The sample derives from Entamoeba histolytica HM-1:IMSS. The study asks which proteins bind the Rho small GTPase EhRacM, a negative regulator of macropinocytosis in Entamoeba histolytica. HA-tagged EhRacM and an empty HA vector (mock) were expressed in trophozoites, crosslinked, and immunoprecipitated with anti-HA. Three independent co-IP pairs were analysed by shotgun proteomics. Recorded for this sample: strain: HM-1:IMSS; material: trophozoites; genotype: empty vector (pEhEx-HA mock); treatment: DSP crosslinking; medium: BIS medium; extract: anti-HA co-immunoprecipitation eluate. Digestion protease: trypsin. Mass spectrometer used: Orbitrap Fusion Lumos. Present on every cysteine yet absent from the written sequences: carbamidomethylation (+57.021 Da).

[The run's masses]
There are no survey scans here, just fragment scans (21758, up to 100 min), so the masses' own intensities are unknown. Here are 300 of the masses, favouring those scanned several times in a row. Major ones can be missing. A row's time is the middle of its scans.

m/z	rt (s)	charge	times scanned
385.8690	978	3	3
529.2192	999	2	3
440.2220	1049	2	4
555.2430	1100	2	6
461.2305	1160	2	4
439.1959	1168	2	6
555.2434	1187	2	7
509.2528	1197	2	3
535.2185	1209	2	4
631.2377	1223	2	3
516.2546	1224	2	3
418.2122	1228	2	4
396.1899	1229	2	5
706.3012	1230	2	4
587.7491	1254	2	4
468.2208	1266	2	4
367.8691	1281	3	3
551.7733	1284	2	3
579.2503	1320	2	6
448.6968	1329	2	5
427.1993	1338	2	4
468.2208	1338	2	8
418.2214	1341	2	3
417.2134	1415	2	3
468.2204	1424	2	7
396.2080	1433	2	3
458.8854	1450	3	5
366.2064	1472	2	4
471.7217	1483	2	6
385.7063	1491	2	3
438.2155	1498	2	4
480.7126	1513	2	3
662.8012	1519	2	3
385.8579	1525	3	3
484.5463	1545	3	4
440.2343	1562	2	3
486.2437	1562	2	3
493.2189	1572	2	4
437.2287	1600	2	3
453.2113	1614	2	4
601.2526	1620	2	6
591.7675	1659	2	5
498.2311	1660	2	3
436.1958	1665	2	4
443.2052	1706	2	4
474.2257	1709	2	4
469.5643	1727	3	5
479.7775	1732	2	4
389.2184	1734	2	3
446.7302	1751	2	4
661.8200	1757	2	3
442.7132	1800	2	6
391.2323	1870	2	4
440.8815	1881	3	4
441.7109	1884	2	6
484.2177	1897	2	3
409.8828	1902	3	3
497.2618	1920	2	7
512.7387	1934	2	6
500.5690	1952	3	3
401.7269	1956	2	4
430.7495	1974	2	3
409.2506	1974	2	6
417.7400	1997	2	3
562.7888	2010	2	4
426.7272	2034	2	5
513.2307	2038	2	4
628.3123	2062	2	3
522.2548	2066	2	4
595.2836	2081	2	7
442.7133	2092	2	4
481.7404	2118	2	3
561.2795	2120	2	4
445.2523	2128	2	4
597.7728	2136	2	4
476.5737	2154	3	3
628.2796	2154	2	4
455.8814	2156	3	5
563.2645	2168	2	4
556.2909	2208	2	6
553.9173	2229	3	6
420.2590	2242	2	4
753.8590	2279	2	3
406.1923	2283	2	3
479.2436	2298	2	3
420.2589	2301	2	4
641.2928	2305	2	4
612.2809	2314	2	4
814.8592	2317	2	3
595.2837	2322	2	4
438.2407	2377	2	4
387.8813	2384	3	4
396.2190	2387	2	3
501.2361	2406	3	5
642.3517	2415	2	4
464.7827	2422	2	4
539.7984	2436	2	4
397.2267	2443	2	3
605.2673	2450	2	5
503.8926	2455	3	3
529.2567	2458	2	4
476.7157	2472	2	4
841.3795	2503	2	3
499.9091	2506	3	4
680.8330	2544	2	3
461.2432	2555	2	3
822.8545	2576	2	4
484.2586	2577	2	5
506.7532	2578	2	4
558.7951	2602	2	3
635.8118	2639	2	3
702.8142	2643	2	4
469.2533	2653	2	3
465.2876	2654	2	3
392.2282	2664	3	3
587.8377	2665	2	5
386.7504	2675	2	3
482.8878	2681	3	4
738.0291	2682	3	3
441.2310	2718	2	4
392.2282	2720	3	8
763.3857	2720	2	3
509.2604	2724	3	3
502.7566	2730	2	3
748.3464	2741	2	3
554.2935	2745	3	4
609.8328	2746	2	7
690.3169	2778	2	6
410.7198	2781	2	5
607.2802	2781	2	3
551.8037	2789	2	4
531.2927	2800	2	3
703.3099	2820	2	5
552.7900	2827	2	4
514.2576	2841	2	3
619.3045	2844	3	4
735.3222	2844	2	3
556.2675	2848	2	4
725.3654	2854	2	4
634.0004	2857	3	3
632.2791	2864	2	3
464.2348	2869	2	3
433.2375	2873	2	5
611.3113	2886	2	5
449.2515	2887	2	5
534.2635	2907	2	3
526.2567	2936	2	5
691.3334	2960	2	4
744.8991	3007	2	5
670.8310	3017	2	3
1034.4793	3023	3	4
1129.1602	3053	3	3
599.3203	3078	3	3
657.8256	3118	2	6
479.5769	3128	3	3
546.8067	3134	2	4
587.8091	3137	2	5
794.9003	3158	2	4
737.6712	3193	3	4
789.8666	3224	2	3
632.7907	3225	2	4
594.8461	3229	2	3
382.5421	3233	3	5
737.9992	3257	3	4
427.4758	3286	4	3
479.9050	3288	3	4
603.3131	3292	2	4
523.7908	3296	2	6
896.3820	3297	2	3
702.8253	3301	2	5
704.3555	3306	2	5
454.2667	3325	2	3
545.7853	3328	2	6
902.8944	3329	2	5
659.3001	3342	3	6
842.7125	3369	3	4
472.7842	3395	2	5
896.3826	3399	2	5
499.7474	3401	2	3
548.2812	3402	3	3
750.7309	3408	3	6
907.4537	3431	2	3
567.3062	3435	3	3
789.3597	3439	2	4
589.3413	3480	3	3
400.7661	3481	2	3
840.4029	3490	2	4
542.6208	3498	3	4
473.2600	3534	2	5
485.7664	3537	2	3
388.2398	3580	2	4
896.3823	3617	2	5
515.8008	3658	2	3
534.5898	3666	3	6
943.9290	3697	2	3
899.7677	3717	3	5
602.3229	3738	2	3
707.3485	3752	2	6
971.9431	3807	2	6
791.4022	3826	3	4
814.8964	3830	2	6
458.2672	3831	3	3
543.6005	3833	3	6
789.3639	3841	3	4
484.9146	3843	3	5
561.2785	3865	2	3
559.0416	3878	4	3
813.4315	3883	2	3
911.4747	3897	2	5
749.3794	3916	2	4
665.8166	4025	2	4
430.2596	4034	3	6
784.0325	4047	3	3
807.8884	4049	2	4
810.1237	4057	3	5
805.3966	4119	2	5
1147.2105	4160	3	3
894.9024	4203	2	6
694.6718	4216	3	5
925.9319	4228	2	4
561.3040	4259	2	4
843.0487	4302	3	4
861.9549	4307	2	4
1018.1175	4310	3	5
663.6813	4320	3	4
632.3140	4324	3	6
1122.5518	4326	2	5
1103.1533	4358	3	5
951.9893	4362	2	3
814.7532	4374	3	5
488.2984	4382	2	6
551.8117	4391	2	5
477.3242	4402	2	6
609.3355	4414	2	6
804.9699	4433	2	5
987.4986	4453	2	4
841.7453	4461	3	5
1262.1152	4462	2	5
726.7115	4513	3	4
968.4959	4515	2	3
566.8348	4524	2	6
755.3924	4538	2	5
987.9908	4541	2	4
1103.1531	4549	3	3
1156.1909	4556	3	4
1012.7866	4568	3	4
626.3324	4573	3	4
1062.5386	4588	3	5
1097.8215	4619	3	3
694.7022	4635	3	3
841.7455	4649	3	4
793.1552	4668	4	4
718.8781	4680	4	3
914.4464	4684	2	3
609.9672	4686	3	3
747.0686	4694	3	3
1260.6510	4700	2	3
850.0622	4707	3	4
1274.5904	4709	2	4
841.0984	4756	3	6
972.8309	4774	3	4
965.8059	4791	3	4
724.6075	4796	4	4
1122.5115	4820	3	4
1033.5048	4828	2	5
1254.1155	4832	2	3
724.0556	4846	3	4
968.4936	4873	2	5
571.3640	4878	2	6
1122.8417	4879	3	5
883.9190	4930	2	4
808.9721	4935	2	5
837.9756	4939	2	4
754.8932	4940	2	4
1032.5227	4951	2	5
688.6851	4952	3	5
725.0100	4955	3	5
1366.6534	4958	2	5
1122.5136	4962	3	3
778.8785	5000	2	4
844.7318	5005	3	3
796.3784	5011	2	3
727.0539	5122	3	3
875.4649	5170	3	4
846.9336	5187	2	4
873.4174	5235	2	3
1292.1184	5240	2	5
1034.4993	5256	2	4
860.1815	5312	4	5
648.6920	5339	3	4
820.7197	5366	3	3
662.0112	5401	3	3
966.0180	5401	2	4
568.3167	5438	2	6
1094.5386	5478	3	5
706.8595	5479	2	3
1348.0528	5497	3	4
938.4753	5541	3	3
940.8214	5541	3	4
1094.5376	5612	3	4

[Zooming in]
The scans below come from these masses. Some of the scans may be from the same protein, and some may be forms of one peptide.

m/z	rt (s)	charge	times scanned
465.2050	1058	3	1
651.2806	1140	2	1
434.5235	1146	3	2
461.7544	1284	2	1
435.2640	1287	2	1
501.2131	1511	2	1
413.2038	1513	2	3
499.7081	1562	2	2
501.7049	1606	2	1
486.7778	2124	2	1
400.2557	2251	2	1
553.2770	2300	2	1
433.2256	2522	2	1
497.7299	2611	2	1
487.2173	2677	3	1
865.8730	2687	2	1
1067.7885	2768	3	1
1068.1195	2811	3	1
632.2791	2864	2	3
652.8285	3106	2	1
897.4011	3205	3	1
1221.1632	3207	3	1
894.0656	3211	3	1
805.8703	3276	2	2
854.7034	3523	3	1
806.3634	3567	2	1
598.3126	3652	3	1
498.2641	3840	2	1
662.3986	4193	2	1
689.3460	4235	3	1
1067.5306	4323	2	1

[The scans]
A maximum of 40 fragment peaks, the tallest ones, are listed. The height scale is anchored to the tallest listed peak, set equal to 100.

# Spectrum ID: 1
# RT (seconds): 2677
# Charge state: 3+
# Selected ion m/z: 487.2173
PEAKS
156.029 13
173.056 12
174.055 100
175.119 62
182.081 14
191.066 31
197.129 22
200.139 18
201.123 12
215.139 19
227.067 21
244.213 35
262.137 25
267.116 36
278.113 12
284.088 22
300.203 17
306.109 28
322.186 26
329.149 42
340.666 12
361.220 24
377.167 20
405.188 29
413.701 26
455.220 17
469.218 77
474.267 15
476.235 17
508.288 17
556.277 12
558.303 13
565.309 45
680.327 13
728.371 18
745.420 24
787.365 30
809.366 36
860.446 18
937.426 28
Peak identities:
173.056 → y2-H2O+
191.066 → y2+
340.666 → b5++
405.188 → b6++
469.218 → b7++
680.327 → b5+
809.366 → b6+
937.426 → b7+
ID: HREWAEQFGQDG (fairly confident, 90%)

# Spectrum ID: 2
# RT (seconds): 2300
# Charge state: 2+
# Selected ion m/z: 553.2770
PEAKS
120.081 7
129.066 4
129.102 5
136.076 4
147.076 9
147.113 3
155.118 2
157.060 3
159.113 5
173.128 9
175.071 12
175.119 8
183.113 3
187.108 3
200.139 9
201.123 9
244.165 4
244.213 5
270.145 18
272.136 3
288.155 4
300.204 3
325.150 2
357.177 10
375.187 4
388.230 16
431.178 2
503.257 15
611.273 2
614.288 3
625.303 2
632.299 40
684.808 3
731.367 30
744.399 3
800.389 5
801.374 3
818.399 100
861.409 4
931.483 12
Peak identities:
147.076 → a2+
157.060 → b2-H2O+
159.113 → internal SV-CO
173.128 → internal SI-CO
175.071 → b2+
175.119 → y1+
183.113 → internal SI-H2O
187.108 → internal SV
201.123 → internal SI
270.145 → b3-H2O+
272.136 → y2-NH3+
288.155 → b3+
357.177 → b4-H2O+
375.187 → b4+
388.230 → y3+
431.178 → internal SVED
503.257 → y4+
614.288 → y5-H2O+
632.299 → y5+
731.367 → y6+
800.389 → y7-H2O+
801.374 → y7-NH3+
818.399 → y7+
931.483 → y8+
ID: SSISVEDVNR (confident, 99%)

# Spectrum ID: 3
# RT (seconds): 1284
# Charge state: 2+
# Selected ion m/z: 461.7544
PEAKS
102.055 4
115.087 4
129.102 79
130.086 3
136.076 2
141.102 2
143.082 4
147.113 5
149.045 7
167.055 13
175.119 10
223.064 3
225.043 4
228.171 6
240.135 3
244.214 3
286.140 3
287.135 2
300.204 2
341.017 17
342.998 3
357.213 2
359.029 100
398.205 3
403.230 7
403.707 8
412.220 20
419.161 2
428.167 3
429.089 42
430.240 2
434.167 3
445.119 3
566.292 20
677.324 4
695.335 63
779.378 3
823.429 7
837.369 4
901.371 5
Peak identities:
102.055 → E immonium
136.076 → Y immonium
175.119 → y1+
228.171 → b2+
287.135 → y2-NH3+
357.213 → b3+
403.230 → y3+
403.707 → y6-NH3++
412.220 → y6++
566.292 → y4+
677.324 → y5-H2O+
695.335 → y5+
823.429 → y6+
ID: VKEYVER (confident, 99%)

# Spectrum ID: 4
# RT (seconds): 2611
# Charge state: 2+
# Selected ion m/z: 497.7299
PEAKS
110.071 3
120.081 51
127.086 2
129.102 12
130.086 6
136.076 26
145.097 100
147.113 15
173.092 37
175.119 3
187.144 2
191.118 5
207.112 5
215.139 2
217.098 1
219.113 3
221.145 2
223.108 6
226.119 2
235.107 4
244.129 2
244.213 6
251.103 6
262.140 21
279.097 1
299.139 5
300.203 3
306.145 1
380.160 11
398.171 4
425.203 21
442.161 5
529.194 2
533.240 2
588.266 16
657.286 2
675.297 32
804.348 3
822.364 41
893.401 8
Peak identities:
120.081 → F immonium
129.102 → y1-H2O+
130.086 → y1-NH3+
136.076 → Y immonium
145.097 → a2+
147.113 → y1+
173.092 → b2+
191.118 → internal AF-CO
207.112 → internal FS-CO
217.098 → internal FS-H2O
219.113 → internal AF
223.108 → internal SY-CO
235.107 → internal FS
244.129 → y2-H2O+
251.103 → internal SY
262.140 → y2+
279.097 → internal YD
306.145 → internal AFS
380.160 → internal FSY-H2O
398.171 → internal FSY
425.203 → y3+
442.161 → internal YYD
529.194 → internal SYYD
588.266 → y4+
657.286 → y5-H2O+
675.297 → y5+
822.364 → y6+
893.401 → y7+
ID: TAFSYYDK (confident, 99%)

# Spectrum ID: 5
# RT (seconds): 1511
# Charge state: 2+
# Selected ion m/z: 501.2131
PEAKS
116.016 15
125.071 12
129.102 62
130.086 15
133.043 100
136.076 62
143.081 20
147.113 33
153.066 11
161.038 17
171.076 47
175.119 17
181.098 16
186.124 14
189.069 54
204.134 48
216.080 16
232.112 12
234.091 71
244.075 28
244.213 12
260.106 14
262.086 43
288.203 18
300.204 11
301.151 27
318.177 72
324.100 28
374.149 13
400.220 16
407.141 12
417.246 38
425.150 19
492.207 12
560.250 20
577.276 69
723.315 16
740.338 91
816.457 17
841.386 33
Peak identities:
129.102 → y1-H2O+
130.086 → y1-NH3+
133.043 → a1+
136.076 → Y immonium
147.113 → y1+
186.124 → y2-H2O+
204.134 → y2+
232.112 → internal CV-CO
234.091 → a2+
244.075 → b2-H2O+
260.106 → internal CV
262.086 → b2+
301.151 → y3-NH3+
318.177 → y3+
324.100 → internal YC
374.149 → internal CVN
400.220 → y4-NH3+
407.141 → b3-H2O+
417.246 → y4+
425.150 → b3+
492.207 → precursor-H2O++
560.250 → y5-NH3+
577.276 → y5+
723.315 → y6-NH3+
740.338 → y6+
841.386 → y7+
ID: CTYCVNGK (confident, 99%)

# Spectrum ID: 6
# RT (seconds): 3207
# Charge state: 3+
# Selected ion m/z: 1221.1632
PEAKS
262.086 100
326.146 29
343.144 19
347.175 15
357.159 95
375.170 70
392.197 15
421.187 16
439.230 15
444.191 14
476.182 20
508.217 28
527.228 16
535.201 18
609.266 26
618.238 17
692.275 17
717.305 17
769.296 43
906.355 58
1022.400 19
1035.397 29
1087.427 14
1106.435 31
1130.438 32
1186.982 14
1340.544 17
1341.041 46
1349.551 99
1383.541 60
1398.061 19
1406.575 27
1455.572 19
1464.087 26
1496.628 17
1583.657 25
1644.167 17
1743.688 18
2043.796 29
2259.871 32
Peak identities:
262.086 → b2+
326.146 → internal NPN
347.175 → a3+
357.159 → b3-H2O+
375.170 → b3+
421.187 → y3+
439.230 → internal PNNL
476.182 → internal CTVD
508.217 → y4+
535.201 → b4+
609.266 → y5+
618.238 → b5-H2O+
692.275 → y11++
717.305 → b6-H2O+
769.296 → y6+
906.355 → y7+
1022.400 → y17++
1035.397 → y8+
1106.435 → y9+
1130.438 → y19++
1186.982 → y20++
1340.544 → y23-H2O++
1341.041 → y23-NH3++
1349.551 → y23++
1383.541 → y11+
1398.061 → y24-NH3++
1406.575 → y24++
1455.572 → y25-NH3++
1464.087 → y25++
1496.628 → y12+
1583.657 → y13+
1644.167 → y28++
1743.688 → y14+
2043.796 → y17+
2259.871 → y19+
ID: CTICTVDNPNNLSEGNECSIYNAEHCTSCNK (confident, 99%)

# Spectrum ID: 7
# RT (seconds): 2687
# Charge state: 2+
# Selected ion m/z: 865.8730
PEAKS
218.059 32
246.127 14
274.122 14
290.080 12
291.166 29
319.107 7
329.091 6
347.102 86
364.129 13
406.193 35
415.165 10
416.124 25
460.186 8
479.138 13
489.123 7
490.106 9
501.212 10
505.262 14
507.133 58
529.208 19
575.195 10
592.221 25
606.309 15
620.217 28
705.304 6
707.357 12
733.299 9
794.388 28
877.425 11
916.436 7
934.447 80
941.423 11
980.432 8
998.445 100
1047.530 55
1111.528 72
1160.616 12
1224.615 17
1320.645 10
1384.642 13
Peak identities:
218.059 → b2+
246.127 → internal CI-CO
274.122 → internal CI
290.080 → internal EC
291.166 → y3+
319.107 → a3+
329.091 → b3-H2O+
347.102 → b3+
406.193 → y4+
460.186 → internal GECI
479.138 → a4+
489.123 → b4-H2O+
505.262 → y5+
507.133 → b4+
592.221 → a5+
606.309 → y6+
620.217 → b5+
705.304 → a6+
707.357 → y7+
733.299 → b6+
794.388 → y8+
877.425 → y9-CH4SO+
934.447 → y10-CH4SO+
941.423 → y9+
980.432 → y10-H2O+
998.445 → y10+
1047.530 → y11-CH4SO+
1111.528 → y11+
1160.616 → y12-CH4SO+
1224.615 → y12+
1320.645 → y13-CH4SO+
1384.642 → y13+
ID: CGECIIGM[Oxidation]STTVDGSK (confident, 99%)

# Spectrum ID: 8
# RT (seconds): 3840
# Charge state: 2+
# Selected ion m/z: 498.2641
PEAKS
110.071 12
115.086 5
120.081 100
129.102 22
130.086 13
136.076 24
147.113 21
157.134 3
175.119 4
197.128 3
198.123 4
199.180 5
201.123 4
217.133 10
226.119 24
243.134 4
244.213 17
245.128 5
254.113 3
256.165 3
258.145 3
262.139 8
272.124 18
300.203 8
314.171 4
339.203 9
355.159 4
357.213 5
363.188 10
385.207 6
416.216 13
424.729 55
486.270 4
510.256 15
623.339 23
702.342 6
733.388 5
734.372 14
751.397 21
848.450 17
Peak identities:
120.081 → F immonium
129.102 → y1-H2O+
130.086 → y1-NH3+
147.113 → y1+
198.123 → internal PQ-CO
217.133 → a2+
226.119 → internal PQ
245.128 → b2+
262.139 → y2+
339.203 → internal PQL
363.188 → y3+
416.216 → y7-NH3++
424.729 → y7++
486.270 → b4+
510.256 → y4+
623.339 → y5+
702.342 → internal PQLFTD
733.388 → y6-H2O+
734.372 → y6-NH3+
751.397 → y6+
848.450 → y7+
ID: FPQLFTDK (confident, 99%)

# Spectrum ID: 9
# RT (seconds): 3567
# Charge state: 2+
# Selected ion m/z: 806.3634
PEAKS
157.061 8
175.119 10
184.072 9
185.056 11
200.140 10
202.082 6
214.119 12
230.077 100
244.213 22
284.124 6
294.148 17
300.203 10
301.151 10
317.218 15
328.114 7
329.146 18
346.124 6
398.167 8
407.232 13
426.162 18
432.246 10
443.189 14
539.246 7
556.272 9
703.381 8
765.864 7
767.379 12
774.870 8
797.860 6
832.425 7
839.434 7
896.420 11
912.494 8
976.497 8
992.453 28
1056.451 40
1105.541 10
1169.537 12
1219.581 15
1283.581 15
Peak identities:
202.082 → a2+
214.119 → internal VN
230.077 → b2+
294.148 → y2+
301.151 → a3+
329.146 → b3+
407.232 → y3+
426.162 → b4-NH3+
443.189 → b4+
539.246 → b5-NH3+
556.272 → b5+
703.381 → y6-CH4SO+
767.379 → y6+
832.425 → y7-CH4SO+
896.420 → y7+
992.453 → y8-CH4SO+
1056.451 → y8+
1105.541 → y9-CH4SO+
1169.537 → y9+
1219.581 → y10-CH4SO+
1283.581 → y10+
ID: NN[Deamidated]VNICESCLLM[Oxidation]K (leaning, 75%); alternatively N[Deamidated]NVNICESCLLM[Oxidation]K (doubtful, 20%)
Positional isomers that this scan does not fully resolve.

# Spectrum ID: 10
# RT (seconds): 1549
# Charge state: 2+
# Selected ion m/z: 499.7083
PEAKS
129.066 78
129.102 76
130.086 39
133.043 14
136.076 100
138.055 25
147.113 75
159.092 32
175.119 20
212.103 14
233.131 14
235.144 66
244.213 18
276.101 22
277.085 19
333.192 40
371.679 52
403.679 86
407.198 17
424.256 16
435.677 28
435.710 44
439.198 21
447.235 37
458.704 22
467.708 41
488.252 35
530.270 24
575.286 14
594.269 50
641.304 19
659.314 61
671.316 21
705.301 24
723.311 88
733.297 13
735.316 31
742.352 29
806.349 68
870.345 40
Peak identities:
129.066 → b2+
129.102 → y1-H2O+
130.086 → y1-NH3+
147.113 → y1+
159.092 → W immonium
212.103 → b3-CH4SO+
276.101 → b3+
333.192 → y2+
403.679 → y6-CH4SO++
435.677 → y6++
447.235 → y3+
467.708 → precursor-CH4SO++
530.270 → y4-CH4SO+
594.269 → y4+
659.314 → y5-CH4SO+
705.301 → y5-H2O+
723.311 → y5+
806.349 → y6-CH4SO+
870.345 → y6+
ID: GAM[Oxidation]EM[Oxidation]NWK (confident, 99%)

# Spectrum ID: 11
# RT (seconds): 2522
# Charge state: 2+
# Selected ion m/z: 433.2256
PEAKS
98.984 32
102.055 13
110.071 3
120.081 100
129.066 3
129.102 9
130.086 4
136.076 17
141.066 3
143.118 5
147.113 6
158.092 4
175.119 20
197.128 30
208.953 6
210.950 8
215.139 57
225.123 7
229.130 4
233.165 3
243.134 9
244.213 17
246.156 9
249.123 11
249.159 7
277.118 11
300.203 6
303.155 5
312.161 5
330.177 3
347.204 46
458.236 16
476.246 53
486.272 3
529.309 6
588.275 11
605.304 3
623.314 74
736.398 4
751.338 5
Peak identities:
102.055 → a1+
120.081 → F immonium
158.092 → y1-NH3+
175.119 → y1+
215.139 → a2+
225.123 → b2-H2O+
229.130 → y2-NH3+
243.134 → b2+
246.156 → y2+
249.123 → internal FE-CO
277.118 → internal FE
303.155 → y5-H2O++
312.161 → y5++
330.177 → y3-NH3+
347.204 → y3+
458.236 → y4-H2O+
476.246 → y4+
605.304 → y5-H2O+
623.314 → y5+
736.398 → y6+
ID: ELFETAR (confident, 99%)

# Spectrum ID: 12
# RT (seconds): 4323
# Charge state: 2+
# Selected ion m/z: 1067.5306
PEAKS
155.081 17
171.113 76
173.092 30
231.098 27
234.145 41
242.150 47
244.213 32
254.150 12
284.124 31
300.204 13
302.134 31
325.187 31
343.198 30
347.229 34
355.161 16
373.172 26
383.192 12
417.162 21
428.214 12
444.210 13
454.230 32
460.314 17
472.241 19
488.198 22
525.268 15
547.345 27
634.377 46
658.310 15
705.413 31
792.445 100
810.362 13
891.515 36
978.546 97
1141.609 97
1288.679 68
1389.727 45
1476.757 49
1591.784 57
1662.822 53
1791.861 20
Peak identities:
155.081 → internal AT-H2O
171.113 → b2+
173.092 → internal AT
231.098 → internal TE
234.145 → y2+
242.150 → b3+
284.124 → internal ATE-H2O
302.134 → internal ATE
325.187 → b4-H2O+
343.198 → b4+
347.229 → y3+
373.172 → internal ATEA
417.162 → internal TEAD
454.230 → b5-H2O+
460.314 → y4+
472.241 → b5+
525.268 → b6-H2O+
547.345 → y5+
634.377 → y6+
658.310 → b7+
705.413 → y7+
792.445 → y8+
891.515 → y9+
978.546 → y10+
1141.609 → y11+
1288.679 → y12+
1389.727 → y13+
1476.757 → y14+
1591.784 → y15+
1662.822 → y16+
1791.861 → y17+
ID: AVATEADSTFYSVSASSLLSK (confident, 99%)

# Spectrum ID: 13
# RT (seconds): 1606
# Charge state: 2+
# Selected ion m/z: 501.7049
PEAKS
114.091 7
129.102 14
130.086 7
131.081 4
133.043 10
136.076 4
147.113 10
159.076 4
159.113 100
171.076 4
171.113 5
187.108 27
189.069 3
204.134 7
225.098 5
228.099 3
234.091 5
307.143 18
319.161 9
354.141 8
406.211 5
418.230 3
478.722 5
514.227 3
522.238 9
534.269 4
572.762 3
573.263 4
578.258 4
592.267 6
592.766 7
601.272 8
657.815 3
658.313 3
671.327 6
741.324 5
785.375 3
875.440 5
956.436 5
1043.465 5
Relative to scan 5, the neutral mass is about 0.98 Da heavier. The peaks in common include that scan's y1+ and y2+. Moved by the same mass: that scan's y3+ to 319.161, y4+ to 418.230, y5+ to 578.258, y6+ to 741.324.
Peak identities:
129.102 → y1-H2O+
130.086 → y1-NH3+
133.043 → a1+
136.076 → Y immonium
147.113 → y1+
187.108 → y2-NH3+
204.134 → y2+
234.091 → a2+
319.161 → y3+
418.230 → y4+
578.258 → y5+
741.324 → y6+
ID: CTYCVN[Deamidated]GK (confident, 99%)

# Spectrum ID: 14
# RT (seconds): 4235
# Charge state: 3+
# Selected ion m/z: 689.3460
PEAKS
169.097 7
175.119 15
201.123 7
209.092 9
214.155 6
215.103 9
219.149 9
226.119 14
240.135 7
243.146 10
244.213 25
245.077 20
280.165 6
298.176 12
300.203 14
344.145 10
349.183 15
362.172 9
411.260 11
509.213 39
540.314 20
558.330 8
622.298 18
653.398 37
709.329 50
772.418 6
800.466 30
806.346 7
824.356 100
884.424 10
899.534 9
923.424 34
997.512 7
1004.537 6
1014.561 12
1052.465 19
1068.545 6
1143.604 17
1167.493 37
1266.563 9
Peak identities:
175.119 → y1+
201.123 → internal SI
215.103 → internal VD
226.119 → b2-NH3+
243.146 → b2+
245.077 → internal DE
280.165 → internal PSI-H2O
298.176 → internal PSI
344.145 → internal VDE
349.183 → y3+
362.172 → internal FVD
411.260 → internal PSII
509.213 → y4+
540.314 → b5+
558.330 → internal PSIIF
622.298 → y5+
653.398 → b6+
709.329 → y6+
800.466 → b7+
806.346 → y7-H2O+
824.356 → y7+
899.534 → b8+
923.424 → y8+
1014.561 → b9+
1052.465 → y9+
1143.604 → b10+
1167.493 → y10+
1266.563 → y11+
ID: NKPSIIFVDEVDSLCSSR (confident, 99%)

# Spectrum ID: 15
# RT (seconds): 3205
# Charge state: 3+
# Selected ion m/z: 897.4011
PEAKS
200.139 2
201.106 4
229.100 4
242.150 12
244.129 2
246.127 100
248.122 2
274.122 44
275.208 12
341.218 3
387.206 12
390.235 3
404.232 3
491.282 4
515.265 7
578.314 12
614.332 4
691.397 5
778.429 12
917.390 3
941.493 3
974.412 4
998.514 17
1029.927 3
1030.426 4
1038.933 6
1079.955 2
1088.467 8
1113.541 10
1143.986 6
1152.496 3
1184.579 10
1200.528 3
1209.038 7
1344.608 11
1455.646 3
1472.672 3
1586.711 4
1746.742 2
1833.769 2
Peak identities:
242.150 → internal LQ
244.129 → internal DK
246.127 → a2+
274.122 → b2+
275.208 → y2+
341.218 → internal LQV
387.206 → b3+
390.235 → y3+
491.282 → y4+
515.265 → b4+
578.314 → y5+
614.332 → b5+
691.397 → y6+
778.429 → y7+
917.390 → y16++
941.493 → y8+
974.412 → y17++
998.514 → y9+
1029.927 → y18-H2O++
1030.426 → y18-NH3++
1038.933 → y18++
1079.955 → y19-NH3++
1088.467 → y19++
1113.541 → y10+
1143.986 → y20-NH3++
1152.496 → y20++
1184.579 → y11+
1209.038 → y21++
1344.608 → y12+
1455.646 → y13-NH3+
1472.672 → y13+
1586.711 → y14+
1746.742 → y15+
1833.769 → y16+
ID: CILQVENSCNQCADGYSLSTDKK (confident, 99%)

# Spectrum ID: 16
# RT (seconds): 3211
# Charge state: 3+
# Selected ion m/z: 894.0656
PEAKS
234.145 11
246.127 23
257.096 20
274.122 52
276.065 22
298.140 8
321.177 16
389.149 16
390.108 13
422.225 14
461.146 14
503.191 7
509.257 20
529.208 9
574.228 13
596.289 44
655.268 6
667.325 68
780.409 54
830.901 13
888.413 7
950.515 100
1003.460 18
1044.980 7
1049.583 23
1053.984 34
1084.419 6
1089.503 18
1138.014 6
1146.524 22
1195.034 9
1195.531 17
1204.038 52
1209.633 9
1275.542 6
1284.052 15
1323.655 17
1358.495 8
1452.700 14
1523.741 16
Peak identities:
234.145 → y2+
246.127 → a2+
274.122 → b2+
276.065 → internal CD
321.177 → y3+
389.149 → b3+
390.108 → internal CDN
422.225 → y4+
461.146 → internal CDNA
503.191 → b4+
509.257 → y5+
574.228 → b5+
596.289 → y6+
667.325 → y7+
780.409 → y8+
830.901 → y16++
888.413 → y17++
950.515 → y10+
1003.460 → y19++
1044.980 → y20-H2O++
1049.583 → y11+
1053.984 → y20++
1089.503 → y21++
1138.014 → y22-NH3++
1146.524 → y22++
1195.034 → y23-H2O++
1195.531 → y23-NH3++
1204.038 → y23++
1275.542 → y24-NH3++
1284.052 → y24++
1323.655 → y13+
1452.700 → y14+
1523.741 → y15+
ID: LCDNATTEDHAENCVGLLASSTSSK (confident, 99%)

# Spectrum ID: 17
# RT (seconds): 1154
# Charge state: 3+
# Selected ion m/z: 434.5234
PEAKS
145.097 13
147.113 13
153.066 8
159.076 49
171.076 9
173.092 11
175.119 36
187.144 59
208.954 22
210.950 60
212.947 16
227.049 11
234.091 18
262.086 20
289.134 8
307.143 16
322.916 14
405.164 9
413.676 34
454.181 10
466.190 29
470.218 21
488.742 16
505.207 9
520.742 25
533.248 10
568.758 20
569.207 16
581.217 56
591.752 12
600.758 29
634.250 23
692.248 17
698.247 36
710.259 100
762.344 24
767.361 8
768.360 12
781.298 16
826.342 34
Peak identities:
147.113 → y1+
234.091 → a2+
262.086 → b2+
289.134 → y2-H2O+
307.143 → y2+
405.164 → y6-NH3++
413.676 → y6++
454.181 → y3+
470.218 → y7++
488.742 → y8-CH4SO++
505.207 → y4-CH4SO+
520.742 → y8++
568.758 → y9-CH4SO++
569.207 → y4+
591.752 → y9-H2O++
600.758 → y9++
634.250 → y5-CH4SO+
698.247 → y5+
762.344 → y6-CH4SO+
826.342 → y6+
ID: TCTLKEDM[Oxidation]CK (confident, 99%)

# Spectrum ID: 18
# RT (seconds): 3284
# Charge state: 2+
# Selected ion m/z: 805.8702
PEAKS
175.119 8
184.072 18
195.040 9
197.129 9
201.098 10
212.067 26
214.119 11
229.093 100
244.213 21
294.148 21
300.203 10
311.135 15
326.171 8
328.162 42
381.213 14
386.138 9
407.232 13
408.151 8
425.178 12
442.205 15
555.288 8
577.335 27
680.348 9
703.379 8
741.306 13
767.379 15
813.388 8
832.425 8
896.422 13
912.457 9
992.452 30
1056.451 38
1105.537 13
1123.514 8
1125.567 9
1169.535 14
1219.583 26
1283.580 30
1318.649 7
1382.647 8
Peak identities:
201.098 → a2+
212.067 → b2-NH3+
214.119 → internal NV
229.093 → b2+
294.148 → y2+
311.135 → b3-NH3+
328.162 → b3+
407.232 → y3+
425.178 → b4-NH3+
442.205 → b4+
555.288 → b5+
680.348 → y5+
703.379 → y6-CH4SO+
767.379 → y6+
832.425 → y7-CH4SO+
896.422 → y7+
992.452 → y8-CH4SO+
1056.451 → y8+
1105.537 → y9-CH4SO+
1169.535 → y9+
1219.583 → y10-CH4SO+
1283.580 → y10+
1318.649 → y11-CH4SO+
1382.647 → y11+
ID: NNVNICESCLLM[Oxidation]K (confident, 99%)

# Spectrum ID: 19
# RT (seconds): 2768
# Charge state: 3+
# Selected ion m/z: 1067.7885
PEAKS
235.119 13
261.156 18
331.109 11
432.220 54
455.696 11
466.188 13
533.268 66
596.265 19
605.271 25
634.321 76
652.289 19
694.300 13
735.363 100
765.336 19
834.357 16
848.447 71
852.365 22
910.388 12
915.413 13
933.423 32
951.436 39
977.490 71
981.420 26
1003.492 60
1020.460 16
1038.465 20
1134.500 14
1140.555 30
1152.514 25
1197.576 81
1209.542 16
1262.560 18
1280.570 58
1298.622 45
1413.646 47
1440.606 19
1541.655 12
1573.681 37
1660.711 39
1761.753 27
Peak identities:
235.119 → internal PH
261.156 → y2+
432.220 → y4+
466.188 → internal PHCA
533.268 → y5+
596.265 → b12-H2O++
605.271 → b12++
634.321 → y6+
652.289 → internal PHCASV
694.300 → b6+
735.363 → y7+
765.336 → b7+
834.357 → b8-H2O+
848.447 → y8+
852.365 → b8+
933.423 → b9-H2O+
951.436 → b9+
977.490 → y9+
1020.460 → b10-H2O+
1038.465 → b10+
1134.500 → b11-H2O+
1140.555 → y10+
1152.514 → b11+
1197.576 → y11+
1209.542 → b12+
1262.560 → b13-H2O+
1280.570 → b13+
1298.622 → y12+
1413.646 → y13+
1440.606 → b14+
1541.655 → b15+
1573.681 → y14+
1660.711 → y15+
1761.753 → y16+
ID: EAVPHCASVSNGACTSCDTGYELTTTGNNK (confident, 99%)

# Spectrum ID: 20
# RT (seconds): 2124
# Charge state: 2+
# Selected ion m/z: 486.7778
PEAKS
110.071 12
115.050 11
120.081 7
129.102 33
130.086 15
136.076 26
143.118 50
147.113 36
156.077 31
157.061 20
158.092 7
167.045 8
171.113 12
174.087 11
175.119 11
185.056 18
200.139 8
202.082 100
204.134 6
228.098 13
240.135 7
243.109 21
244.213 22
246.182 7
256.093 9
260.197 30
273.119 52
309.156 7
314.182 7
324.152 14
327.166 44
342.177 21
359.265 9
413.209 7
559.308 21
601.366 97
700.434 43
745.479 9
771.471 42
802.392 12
Peak identities:
129.102 → y1-H2O+
130.086 → y1-NH3+
143.118 → internal AV-CO
147.113 → y1+
171.113 → internal AV
174.087 → a2+
185.056 → b2-NH3+
202.082 → b2+
243.109 → internal GNA
256.093 → b3-NH3+
260.197 → y2+
273.119 → b3+
342.177 → internal NAVG
359.265 → y3+
601.366 → y6+
700.434 → y7+
771.471 → y8+
ID: SNAVGNAVLK (confident, 99%)

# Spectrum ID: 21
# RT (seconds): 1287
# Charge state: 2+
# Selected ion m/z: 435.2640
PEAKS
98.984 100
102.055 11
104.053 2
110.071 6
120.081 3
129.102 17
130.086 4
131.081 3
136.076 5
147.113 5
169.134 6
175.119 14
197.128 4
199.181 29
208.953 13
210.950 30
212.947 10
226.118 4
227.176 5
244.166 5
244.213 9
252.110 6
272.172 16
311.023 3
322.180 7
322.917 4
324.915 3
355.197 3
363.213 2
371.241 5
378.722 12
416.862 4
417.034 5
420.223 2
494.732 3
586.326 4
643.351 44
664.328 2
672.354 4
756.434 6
Peak identities:
102.055 → E immonium
175.119 → y1+
199.181 → a2+
227.176 → b2+
272.172 → y2+
322.180 → y6++
355.197 → internal KEP
378.722 → y7++
586.326 → y5+
643.351 → y6+
756.434 → y7+
ID: LIGGKEPR (confident, 98%)

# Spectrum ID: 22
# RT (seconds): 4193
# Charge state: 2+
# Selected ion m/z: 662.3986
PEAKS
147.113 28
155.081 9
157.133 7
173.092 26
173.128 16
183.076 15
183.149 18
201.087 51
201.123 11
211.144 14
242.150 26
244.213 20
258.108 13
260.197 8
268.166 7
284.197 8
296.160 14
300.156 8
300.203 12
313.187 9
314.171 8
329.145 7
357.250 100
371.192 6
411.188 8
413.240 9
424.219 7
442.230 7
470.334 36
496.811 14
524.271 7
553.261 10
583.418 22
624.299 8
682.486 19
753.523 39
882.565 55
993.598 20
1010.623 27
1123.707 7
Peak identities:
147.113 → y1+
173.092 → a2+
183.076 → b2-H2O+
183.149 → internal LP-CO
201.087 → b2+
211.144 → internal LP
242.150 → internal LQ
258.108 → internal QE
260.197 → y2+
284.197 → internal AVI
296.160 → b3-H2O+
300.156 → internal EAV
313.187 → internal ALQ
314.171 → b3+
329.145 → internal QEA
357.250 → y3+
371.192 → internal LQE
413.240 → internal EAVI
424.219 → b4-H2O+
442.230 → b4+
470.334 → y4+
496.811 → y9-H2O++
553.261 → b5-H2O+
583.418 → y5+
624.299 → b6-H2O+
682.486 → y6+
753.523 → y7+
882.565 → y8+
993.598 → y9-NH3+
1010.623 → y9+
1123.707 → y10+
ID: EALQEAVILPIK (confident, 99%)

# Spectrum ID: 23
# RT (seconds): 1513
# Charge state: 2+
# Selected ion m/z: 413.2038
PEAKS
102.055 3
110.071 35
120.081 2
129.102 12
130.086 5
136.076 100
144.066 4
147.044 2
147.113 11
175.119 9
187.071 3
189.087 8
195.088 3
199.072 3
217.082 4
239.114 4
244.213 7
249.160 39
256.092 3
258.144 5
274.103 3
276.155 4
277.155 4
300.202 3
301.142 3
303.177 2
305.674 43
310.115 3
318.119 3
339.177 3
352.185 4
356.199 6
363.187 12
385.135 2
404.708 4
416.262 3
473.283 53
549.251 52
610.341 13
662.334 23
Peak identities:
102.055 → E immonium
129.102 → y1-H2O+
130.086 → y1-NH3+
136.076 → Y immonium
147.113 → y1+
187.071 → internal GE
189.087 → internal ES-CO
199.072 → internal ES-H2O
217.082 → internal ES
249.160 → a2+
256.092 → internal GES-H2O
258.144 → y2-H2O+
274.103 → internal GES
276.155 → y2+
277.155 → b2+
363.187 → y3+
549.251 → y5+
662.334 → y6+
ID: YLGESEK (confident, 99%)

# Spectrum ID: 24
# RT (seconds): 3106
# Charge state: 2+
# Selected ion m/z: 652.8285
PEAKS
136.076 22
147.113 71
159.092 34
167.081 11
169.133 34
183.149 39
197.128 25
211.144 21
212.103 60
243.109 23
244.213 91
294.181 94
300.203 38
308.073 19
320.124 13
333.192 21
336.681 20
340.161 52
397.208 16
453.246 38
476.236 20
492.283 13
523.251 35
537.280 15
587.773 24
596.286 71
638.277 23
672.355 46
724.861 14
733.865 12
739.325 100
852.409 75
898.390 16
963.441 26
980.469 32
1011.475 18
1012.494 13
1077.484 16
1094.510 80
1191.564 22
Peak identities:
147.113 → y1+
183.149 → a2+
211.144 → b2+
212.103 → internal PN
243.109 → internal NQ
294.181 → y2+
340.161 → internal PNQ
453.246 → b4+
523.251 → y4+
587.773 → y10-NH3++
596.286 → y10++
638.277 → y5+
739.325 → y6+
852.409 → y7+
963.441 → y8-NH3+
980.469 → y8+
1011.475 → b9+
1077.484 → y9-NH3+
1094.510 → y9+
1191.564 → y10+
ID: LPNQLTDNDFK (confident, 99%)

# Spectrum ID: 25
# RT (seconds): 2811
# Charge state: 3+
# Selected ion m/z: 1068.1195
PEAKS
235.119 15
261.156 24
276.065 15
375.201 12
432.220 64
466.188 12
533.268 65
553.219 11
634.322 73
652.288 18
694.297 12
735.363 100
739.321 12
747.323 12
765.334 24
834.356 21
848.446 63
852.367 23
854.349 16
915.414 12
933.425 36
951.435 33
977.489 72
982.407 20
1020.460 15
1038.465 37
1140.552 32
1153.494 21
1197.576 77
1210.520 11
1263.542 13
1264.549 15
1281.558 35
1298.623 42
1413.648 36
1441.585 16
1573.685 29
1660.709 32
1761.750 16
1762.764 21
Compared with scan 19, the neutral mass is about 0.99 Da heavier. Shared peaks include that scan's y9+, y10+, y11+, y12+, y13+, y14+, y15+ and y16+. Moved by the same mass: that scan's b11+ to 1153.494, b12+ to 1210.520, b13+ to 1281.558, b14+ to 1441.585.
Peak identities:
235.119 → internal PH
261.156 → y2+
276.065 → internal CD
375.201 → y3+
432.220 → y4+
466.188 → internal PHCA
533.268 → y5+
553.219 → internal PHCAS
634.322 → y6+
652.288 → internal PHCASV
694.297 → b6+
735.363 → y7+
747.323 → b7-H2O+
765.334 → b7+
834.356 → b8-H2O+
848.446 → y8+
852.367 → b8+
933.425 → b9-H2O+
951.435 → b9+
977.489 → y9+
1020.460 → b10-H2O+
1038.465 → b10+
1140.552 → y10+
1153.494 → b11+
1197.576 → y11+
1210.520 → b12+
1263.542 → b13-H2O+
1264.549 → b13-H2O+ 13C
1281.558 → b13+
1298.623 → y12+
1413.648 → y13+
1441.585 → b14+
1573.685 → y14+
1660.709 → y15+
1761.750 → y16+
1762.764 → y16+ 13C
ID: EAVPHCASVSN[Deamidated]GACTSCDTGYELTTTGNNK (confident, 99%)

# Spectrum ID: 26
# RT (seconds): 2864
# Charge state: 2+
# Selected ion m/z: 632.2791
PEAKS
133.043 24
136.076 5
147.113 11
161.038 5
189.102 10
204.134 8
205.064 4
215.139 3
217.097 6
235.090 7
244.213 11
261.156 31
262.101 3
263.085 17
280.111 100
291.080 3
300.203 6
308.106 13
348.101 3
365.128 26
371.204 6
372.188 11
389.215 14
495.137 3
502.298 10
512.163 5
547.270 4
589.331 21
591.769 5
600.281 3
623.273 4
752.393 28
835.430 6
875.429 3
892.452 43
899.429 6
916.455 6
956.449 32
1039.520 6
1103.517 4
Peak identities:
133.043 → a1+
136.076 → Y immonium
147.113 → y1+
204.134 → y2+
205.064 → internal GM[Oxidation]
261.156 → y3+
280.111 → a2+
308.106 → b2+
365.128 → b3+
371.204 → y4-H2O+
372.188 → y4-NH3+
389.215 → y4+
502.298 → y5+
512.163 → b4+
589.331 → y6+
600.281 → precursor-CH4SO++
623.273 → precursor-H2O++
752.393 → y7+
835.430 → y8-CH4SO+
892.452 → y9-CH4SO+
899.429 → y8+
956.449 → y9+
1039.520 → y10-CH4SO+
1103.517 → y10+
ID: CFGM[Oxidation]YSLQGGK (confident, 99%)

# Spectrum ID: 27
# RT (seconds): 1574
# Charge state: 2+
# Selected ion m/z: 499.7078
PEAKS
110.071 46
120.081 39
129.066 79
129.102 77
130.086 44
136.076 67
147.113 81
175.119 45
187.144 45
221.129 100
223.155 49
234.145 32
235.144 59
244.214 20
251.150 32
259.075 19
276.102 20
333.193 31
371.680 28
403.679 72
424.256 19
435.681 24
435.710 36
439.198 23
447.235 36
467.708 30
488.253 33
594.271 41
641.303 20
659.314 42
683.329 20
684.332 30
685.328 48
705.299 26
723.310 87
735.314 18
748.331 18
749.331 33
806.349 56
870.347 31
Same precursor as scan 10 and at about the same time. Shared peaks include that scan's b3+, y1+, y2+, y3+, y4+, y5+, y6+ and y6++.
Peak identities:
129.066 → b2+
129.102 → y1-H2O+
130.086 → y1-NH3+
147.113 → y1+
276.102 → b3+
333.193 → y2+
403.679 → y6-CH4SO++
435.681 → y6++
447.235 → y3+
467.708 → precursor-CH4SO++
594.271 → y4+
659.314 → y5-CH4SO+
705.299 → y5-H2O+
723.310 → y5+
806.349 → y6-CH4SO+
870.347 → y6+
ID: GAM[Oxidation]EM[Oxidation]NWK (confident, 99%)

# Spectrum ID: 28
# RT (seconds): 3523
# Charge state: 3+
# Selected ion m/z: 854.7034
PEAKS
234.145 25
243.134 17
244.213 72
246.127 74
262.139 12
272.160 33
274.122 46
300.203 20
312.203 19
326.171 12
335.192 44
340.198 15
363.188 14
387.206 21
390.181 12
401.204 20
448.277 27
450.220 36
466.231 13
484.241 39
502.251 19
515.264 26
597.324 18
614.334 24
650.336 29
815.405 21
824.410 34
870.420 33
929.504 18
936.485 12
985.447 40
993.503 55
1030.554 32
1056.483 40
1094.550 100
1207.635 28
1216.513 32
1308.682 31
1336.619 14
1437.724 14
Against scan 15, the neutral mass is about 128.09 Da lighter. The peaks in common include scan 15's b2+, b3+, b4+ and b5+. Moved by the same mass: that scan's y3+ to 262.139 (y2+ here), y4+ to 363.188 (y3+ here), y5+ to 450.220 (y4+ here), y7+ to 650.336 (y6+ here), y9+ to 870.420 (y8+ here).
Peak identities:
246.127 → a2+
262.139 → y2+
274.122 → b2+
363.188 → y3+
387.206 → b3+
450.220 → y4+
515.264 → b4+
614.334 → b5+
650.336 → y6+
870.420 → y8+
985.447 → y9+
1056.483 → y10+
1216.513 → y11+
ID: CILQVENSCNQCADGYSLSTDK (confident, 99%)
Probably co-isolated: SAIETITGNM[Oxidation]NIITSK, charge 2, m/z 854.94; its peaks: y2+ 234.145, b3+ 272.160, y3+ 335.192, b4+ 401.204, y4+ 448.277, b5+ 502.251, y8+ 936.485, y9+ 993.503, y10+ 1094.550, y11+ 1207.635, y12+ 1308.682, y13+ 1437.724

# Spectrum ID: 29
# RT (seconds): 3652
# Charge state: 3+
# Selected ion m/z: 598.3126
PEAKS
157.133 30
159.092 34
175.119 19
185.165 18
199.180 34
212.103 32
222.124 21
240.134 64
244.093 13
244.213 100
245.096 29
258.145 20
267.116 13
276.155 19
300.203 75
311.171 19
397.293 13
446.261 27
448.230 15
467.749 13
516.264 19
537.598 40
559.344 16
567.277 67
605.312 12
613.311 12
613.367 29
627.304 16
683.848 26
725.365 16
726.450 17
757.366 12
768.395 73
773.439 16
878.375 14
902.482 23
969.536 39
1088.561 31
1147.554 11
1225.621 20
Peak identities:
159.092 → W immonium
240.134 → b2-H2O+
258.145 → b2+
276.155 → y2+
311.171 → internal PNV
446.261 → y4+
448.230 → internal PNVH
559.344 → y5+
613.311 → y10++
768.395 → y13++
773.439 → y7+
902.482 → y8+
1088.561 → y9+
1225.621 → y10+
ID: EKPNVHWEDVIGLEK (confident, 99%)

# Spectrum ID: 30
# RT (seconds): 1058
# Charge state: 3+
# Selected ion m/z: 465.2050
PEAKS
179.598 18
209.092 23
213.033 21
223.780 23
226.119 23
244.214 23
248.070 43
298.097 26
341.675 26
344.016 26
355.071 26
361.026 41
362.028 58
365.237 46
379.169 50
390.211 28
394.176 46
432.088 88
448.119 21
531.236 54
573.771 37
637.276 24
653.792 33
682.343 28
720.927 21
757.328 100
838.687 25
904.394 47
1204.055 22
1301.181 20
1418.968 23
Peak identities:
248.070 → b2+
379.169 → y6++
390.211 → internal NKF
394.176 → y3+
531.236 → y4+
573.771 → y9++
637.276 → b5+
653.792 → y10++
757.328 → y6+
904.394 → y7+
ID: SCNKFPEHCSK (confident, 99%)

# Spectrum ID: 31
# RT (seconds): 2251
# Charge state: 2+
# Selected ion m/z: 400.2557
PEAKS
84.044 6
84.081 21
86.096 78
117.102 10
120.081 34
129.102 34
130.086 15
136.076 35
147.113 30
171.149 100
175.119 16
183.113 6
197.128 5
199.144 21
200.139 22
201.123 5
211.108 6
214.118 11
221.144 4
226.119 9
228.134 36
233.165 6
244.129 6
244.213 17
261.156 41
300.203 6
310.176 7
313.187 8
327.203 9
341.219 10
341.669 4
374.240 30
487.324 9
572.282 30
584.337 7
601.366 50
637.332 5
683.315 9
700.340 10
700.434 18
Peak identities:
84.081 → K-NH3 immonium
86.096 → L/I immonium
129.102 → y1-H2O+
130.086 → y1-NH3+
147.113 → y1+
171.149 → a2+
199.144 → b2+
200.139 → internal NI-CO
214.118 → internal VN
228.134 → internal NI
244.129 → y2-NH3+
261.156 → y2+
313.187 → b3+
327.203 → internal VNI
341.219 → internal NII
374.240 → y3+
487.324 → y4+
584.337 → y5-NH3+
601.366 → y5+
700.434 → y6+
ID: VVNIINK (confident, 99%)

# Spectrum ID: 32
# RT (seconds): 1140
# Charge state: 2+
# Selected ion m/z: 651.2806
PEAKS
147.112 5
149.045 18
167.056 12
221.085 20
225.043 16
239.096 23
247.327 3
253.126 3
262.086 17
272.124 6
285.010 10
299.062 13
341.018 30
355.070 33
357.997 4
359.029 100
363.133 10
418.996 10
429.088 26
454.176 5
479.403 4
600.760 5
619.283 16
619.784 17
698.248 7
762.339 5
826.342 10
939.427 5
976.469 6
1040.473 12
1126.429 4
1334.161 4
Same neutral mass as scan 17, at another charge and at about the same time. Recurring here: scan 17's b2+, y1+, y3+, y5+, y6+ and y9++.
Peak identities:
147.112 → y1+
262.086 → b2+
363.133 → b3+
454.176 → y3+
600.760 → y9++
619.283 → precursor-CH4SO++
619.784 → precursor-CH4SO++ 13C
698.248 → y5+
762.339 → y6-CH4SO+
826.342 → y6+
939.427 → y7+
976.469 → y8-CH4SO+
1040.473 → y8+
ID: TCTLKEDM[Oxidation]CK (confident, 99%)

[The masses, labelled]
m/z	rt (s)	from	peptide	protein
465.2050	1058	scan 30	SCNKFPEHCSK	EGF-like domain-containing protein (A0A8U0WPN4)
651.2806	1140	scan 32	TCTLKEDM[Oxidation]CK	EGF-like domain-containing protein (A0A8U0WPN4)
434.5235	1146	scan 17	TCTLKEDM[Oxidation]CK	EGF-like domain-containing protein (A0A8U0WPN4)
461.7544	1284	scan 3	VKEYVER	Vacuolar sorting protein VPS4, putative (C4LYN8)
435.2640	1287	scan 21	LIGGKEPR	EGF-like domain-containing protein (A0A8U0WPN4)
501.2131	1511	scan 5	CTYCVNGK	EGF-like domain-containing protein (A0A8U0WPN4)
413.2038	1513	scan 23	YLGESEK	Vacuolar sorting protein VPS4, putative (C4LYN8)
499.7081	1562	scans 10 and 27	GAM[Oxidation]EM[Oxidation]NWK	Vacuolar sorting protein VPS4, putative (C4LYN8)
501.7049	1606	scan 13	CTYCVN[Deamidated]GK	EGF-like domain-containing protein (A0A8U0WPN4)
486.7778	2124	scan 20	SNAVGNAVLK	Vacuolar sorting protein VPS4, putative (C4LYN8)
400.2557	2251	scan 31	VVNIINK	Vacuolar sorting protein VPS4, putative (C4LYN8)
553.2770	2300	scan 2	SSISVEDVNR	Vacuolar sorting protein VPS4, putative (C4LYN8)
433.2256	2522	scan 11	ELFETAR	Vacuolar sorting protein VPS4, putative (C4LYN8)
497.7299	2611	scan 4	TAFSYYDK	EGF-like domain-containing protein (A0A8U0WPN4)
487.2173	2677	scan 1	HREWAEQFGQDG	Vacuolar sorting protein VPS4, putative (C4LYN8)
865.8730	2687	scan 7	CGECIIGM[Oxidation]STTVDGSK	EGF-like domain-containing protein (A0A8U0WPN4)
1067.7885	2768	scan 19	EAVPHCASVSNGACTSCDTGYELTTTGNNK	EGF-like domain-containing protein (A0A8U0WPN4)
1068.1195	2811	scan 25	EAVPHCASVSN[Deamidated]GACTSCDTGYELTTTGNNK	EGF-like domain-containing protein (A0A8U0WPN4)
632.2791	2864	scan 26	CFGM[Oxidation]YSLQGGK	EGF-like domain-containing protein (A0A8U0WPN4)
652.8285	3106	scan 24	LPNQLTDNDFK	Vacuolar sorting protein VPS4, putative (C4LYN8)
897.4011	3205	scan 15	CILQVENSCNQCADGYSLSTDKK	EGF-like domain-containing protein (A0A8U0WPN4)
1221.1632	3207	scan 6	CTICTVDNPNNLSEGNECSIYNAEHCTSCNK	EGF-like domain-containing protein (A0A8U0WPN4)
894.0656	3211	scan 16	LCDNATTEDHAENCVGLLASSTSSK	EGF-like domain-containing protein (A0A8U0WPN4)
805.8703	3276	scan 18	NNVNICESCLLM[Oxidation]K	EGF-like domain-containing protein (A0A8U0WPN4)
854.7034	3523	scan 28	CILQVENSCNQCADGYSLSTDK	EGF-like domain-containing protein (A0A8U0WPN4)
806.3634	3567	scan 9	NN[Deamidated]VNICESCLLM[Oxidation]K (site uncertain)	EGF-like domain-containing protein (A0A8U0WPN4)
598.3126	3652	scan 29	EKPNVHWEDVIGLEK	Vacuolar sorting protein VPS4, putative (C4LYN8)
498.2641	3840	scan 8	FPQLFTDK	Vacuolar sorting protein VPS4, putative (C4LYN8)
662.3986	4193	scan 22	EALQEAVILPIK	Vacuolar sorting protein VPS4, putative (C4LYN8)
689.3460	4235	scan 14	NKPSIIFVDEVDSLCSSR	Vacuolar sorting protein VPS4, putative (C4LYN8)
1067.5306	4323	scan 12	AVATEADSTFYSVSASSLLSK	Vacuolar sorting protein VPS4, putative (C4LYN8)

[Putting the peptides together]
- Scans 1, 2, 3, 8, 10, 11, 12, 14, 20, 22, 23, 24, 27, 29 and 31: 14 peptides of Vacuolar sorting protein VPS4, putative (EHI_118900, C4LYN8). These scans cover residues 50-56, 58-64, 94-118, 121-140, 163-190, 194-200, 202-219, 293-303, 365-372 and 398-419 of its 419 residues.
- Scans 4, 5, 6, 7, 9, 13, 15, 16, 17, 18, 19, 21, 25, 26, 28, 30 and 32: 13 peptides of EGF-like domain-containing protein (EHI_006980, A0A8U0WPN4). These scans cover residues 20-75, 83-90, 107-119, 123-163, 168-178, 189-222 and 244-274 of its 1101 residues.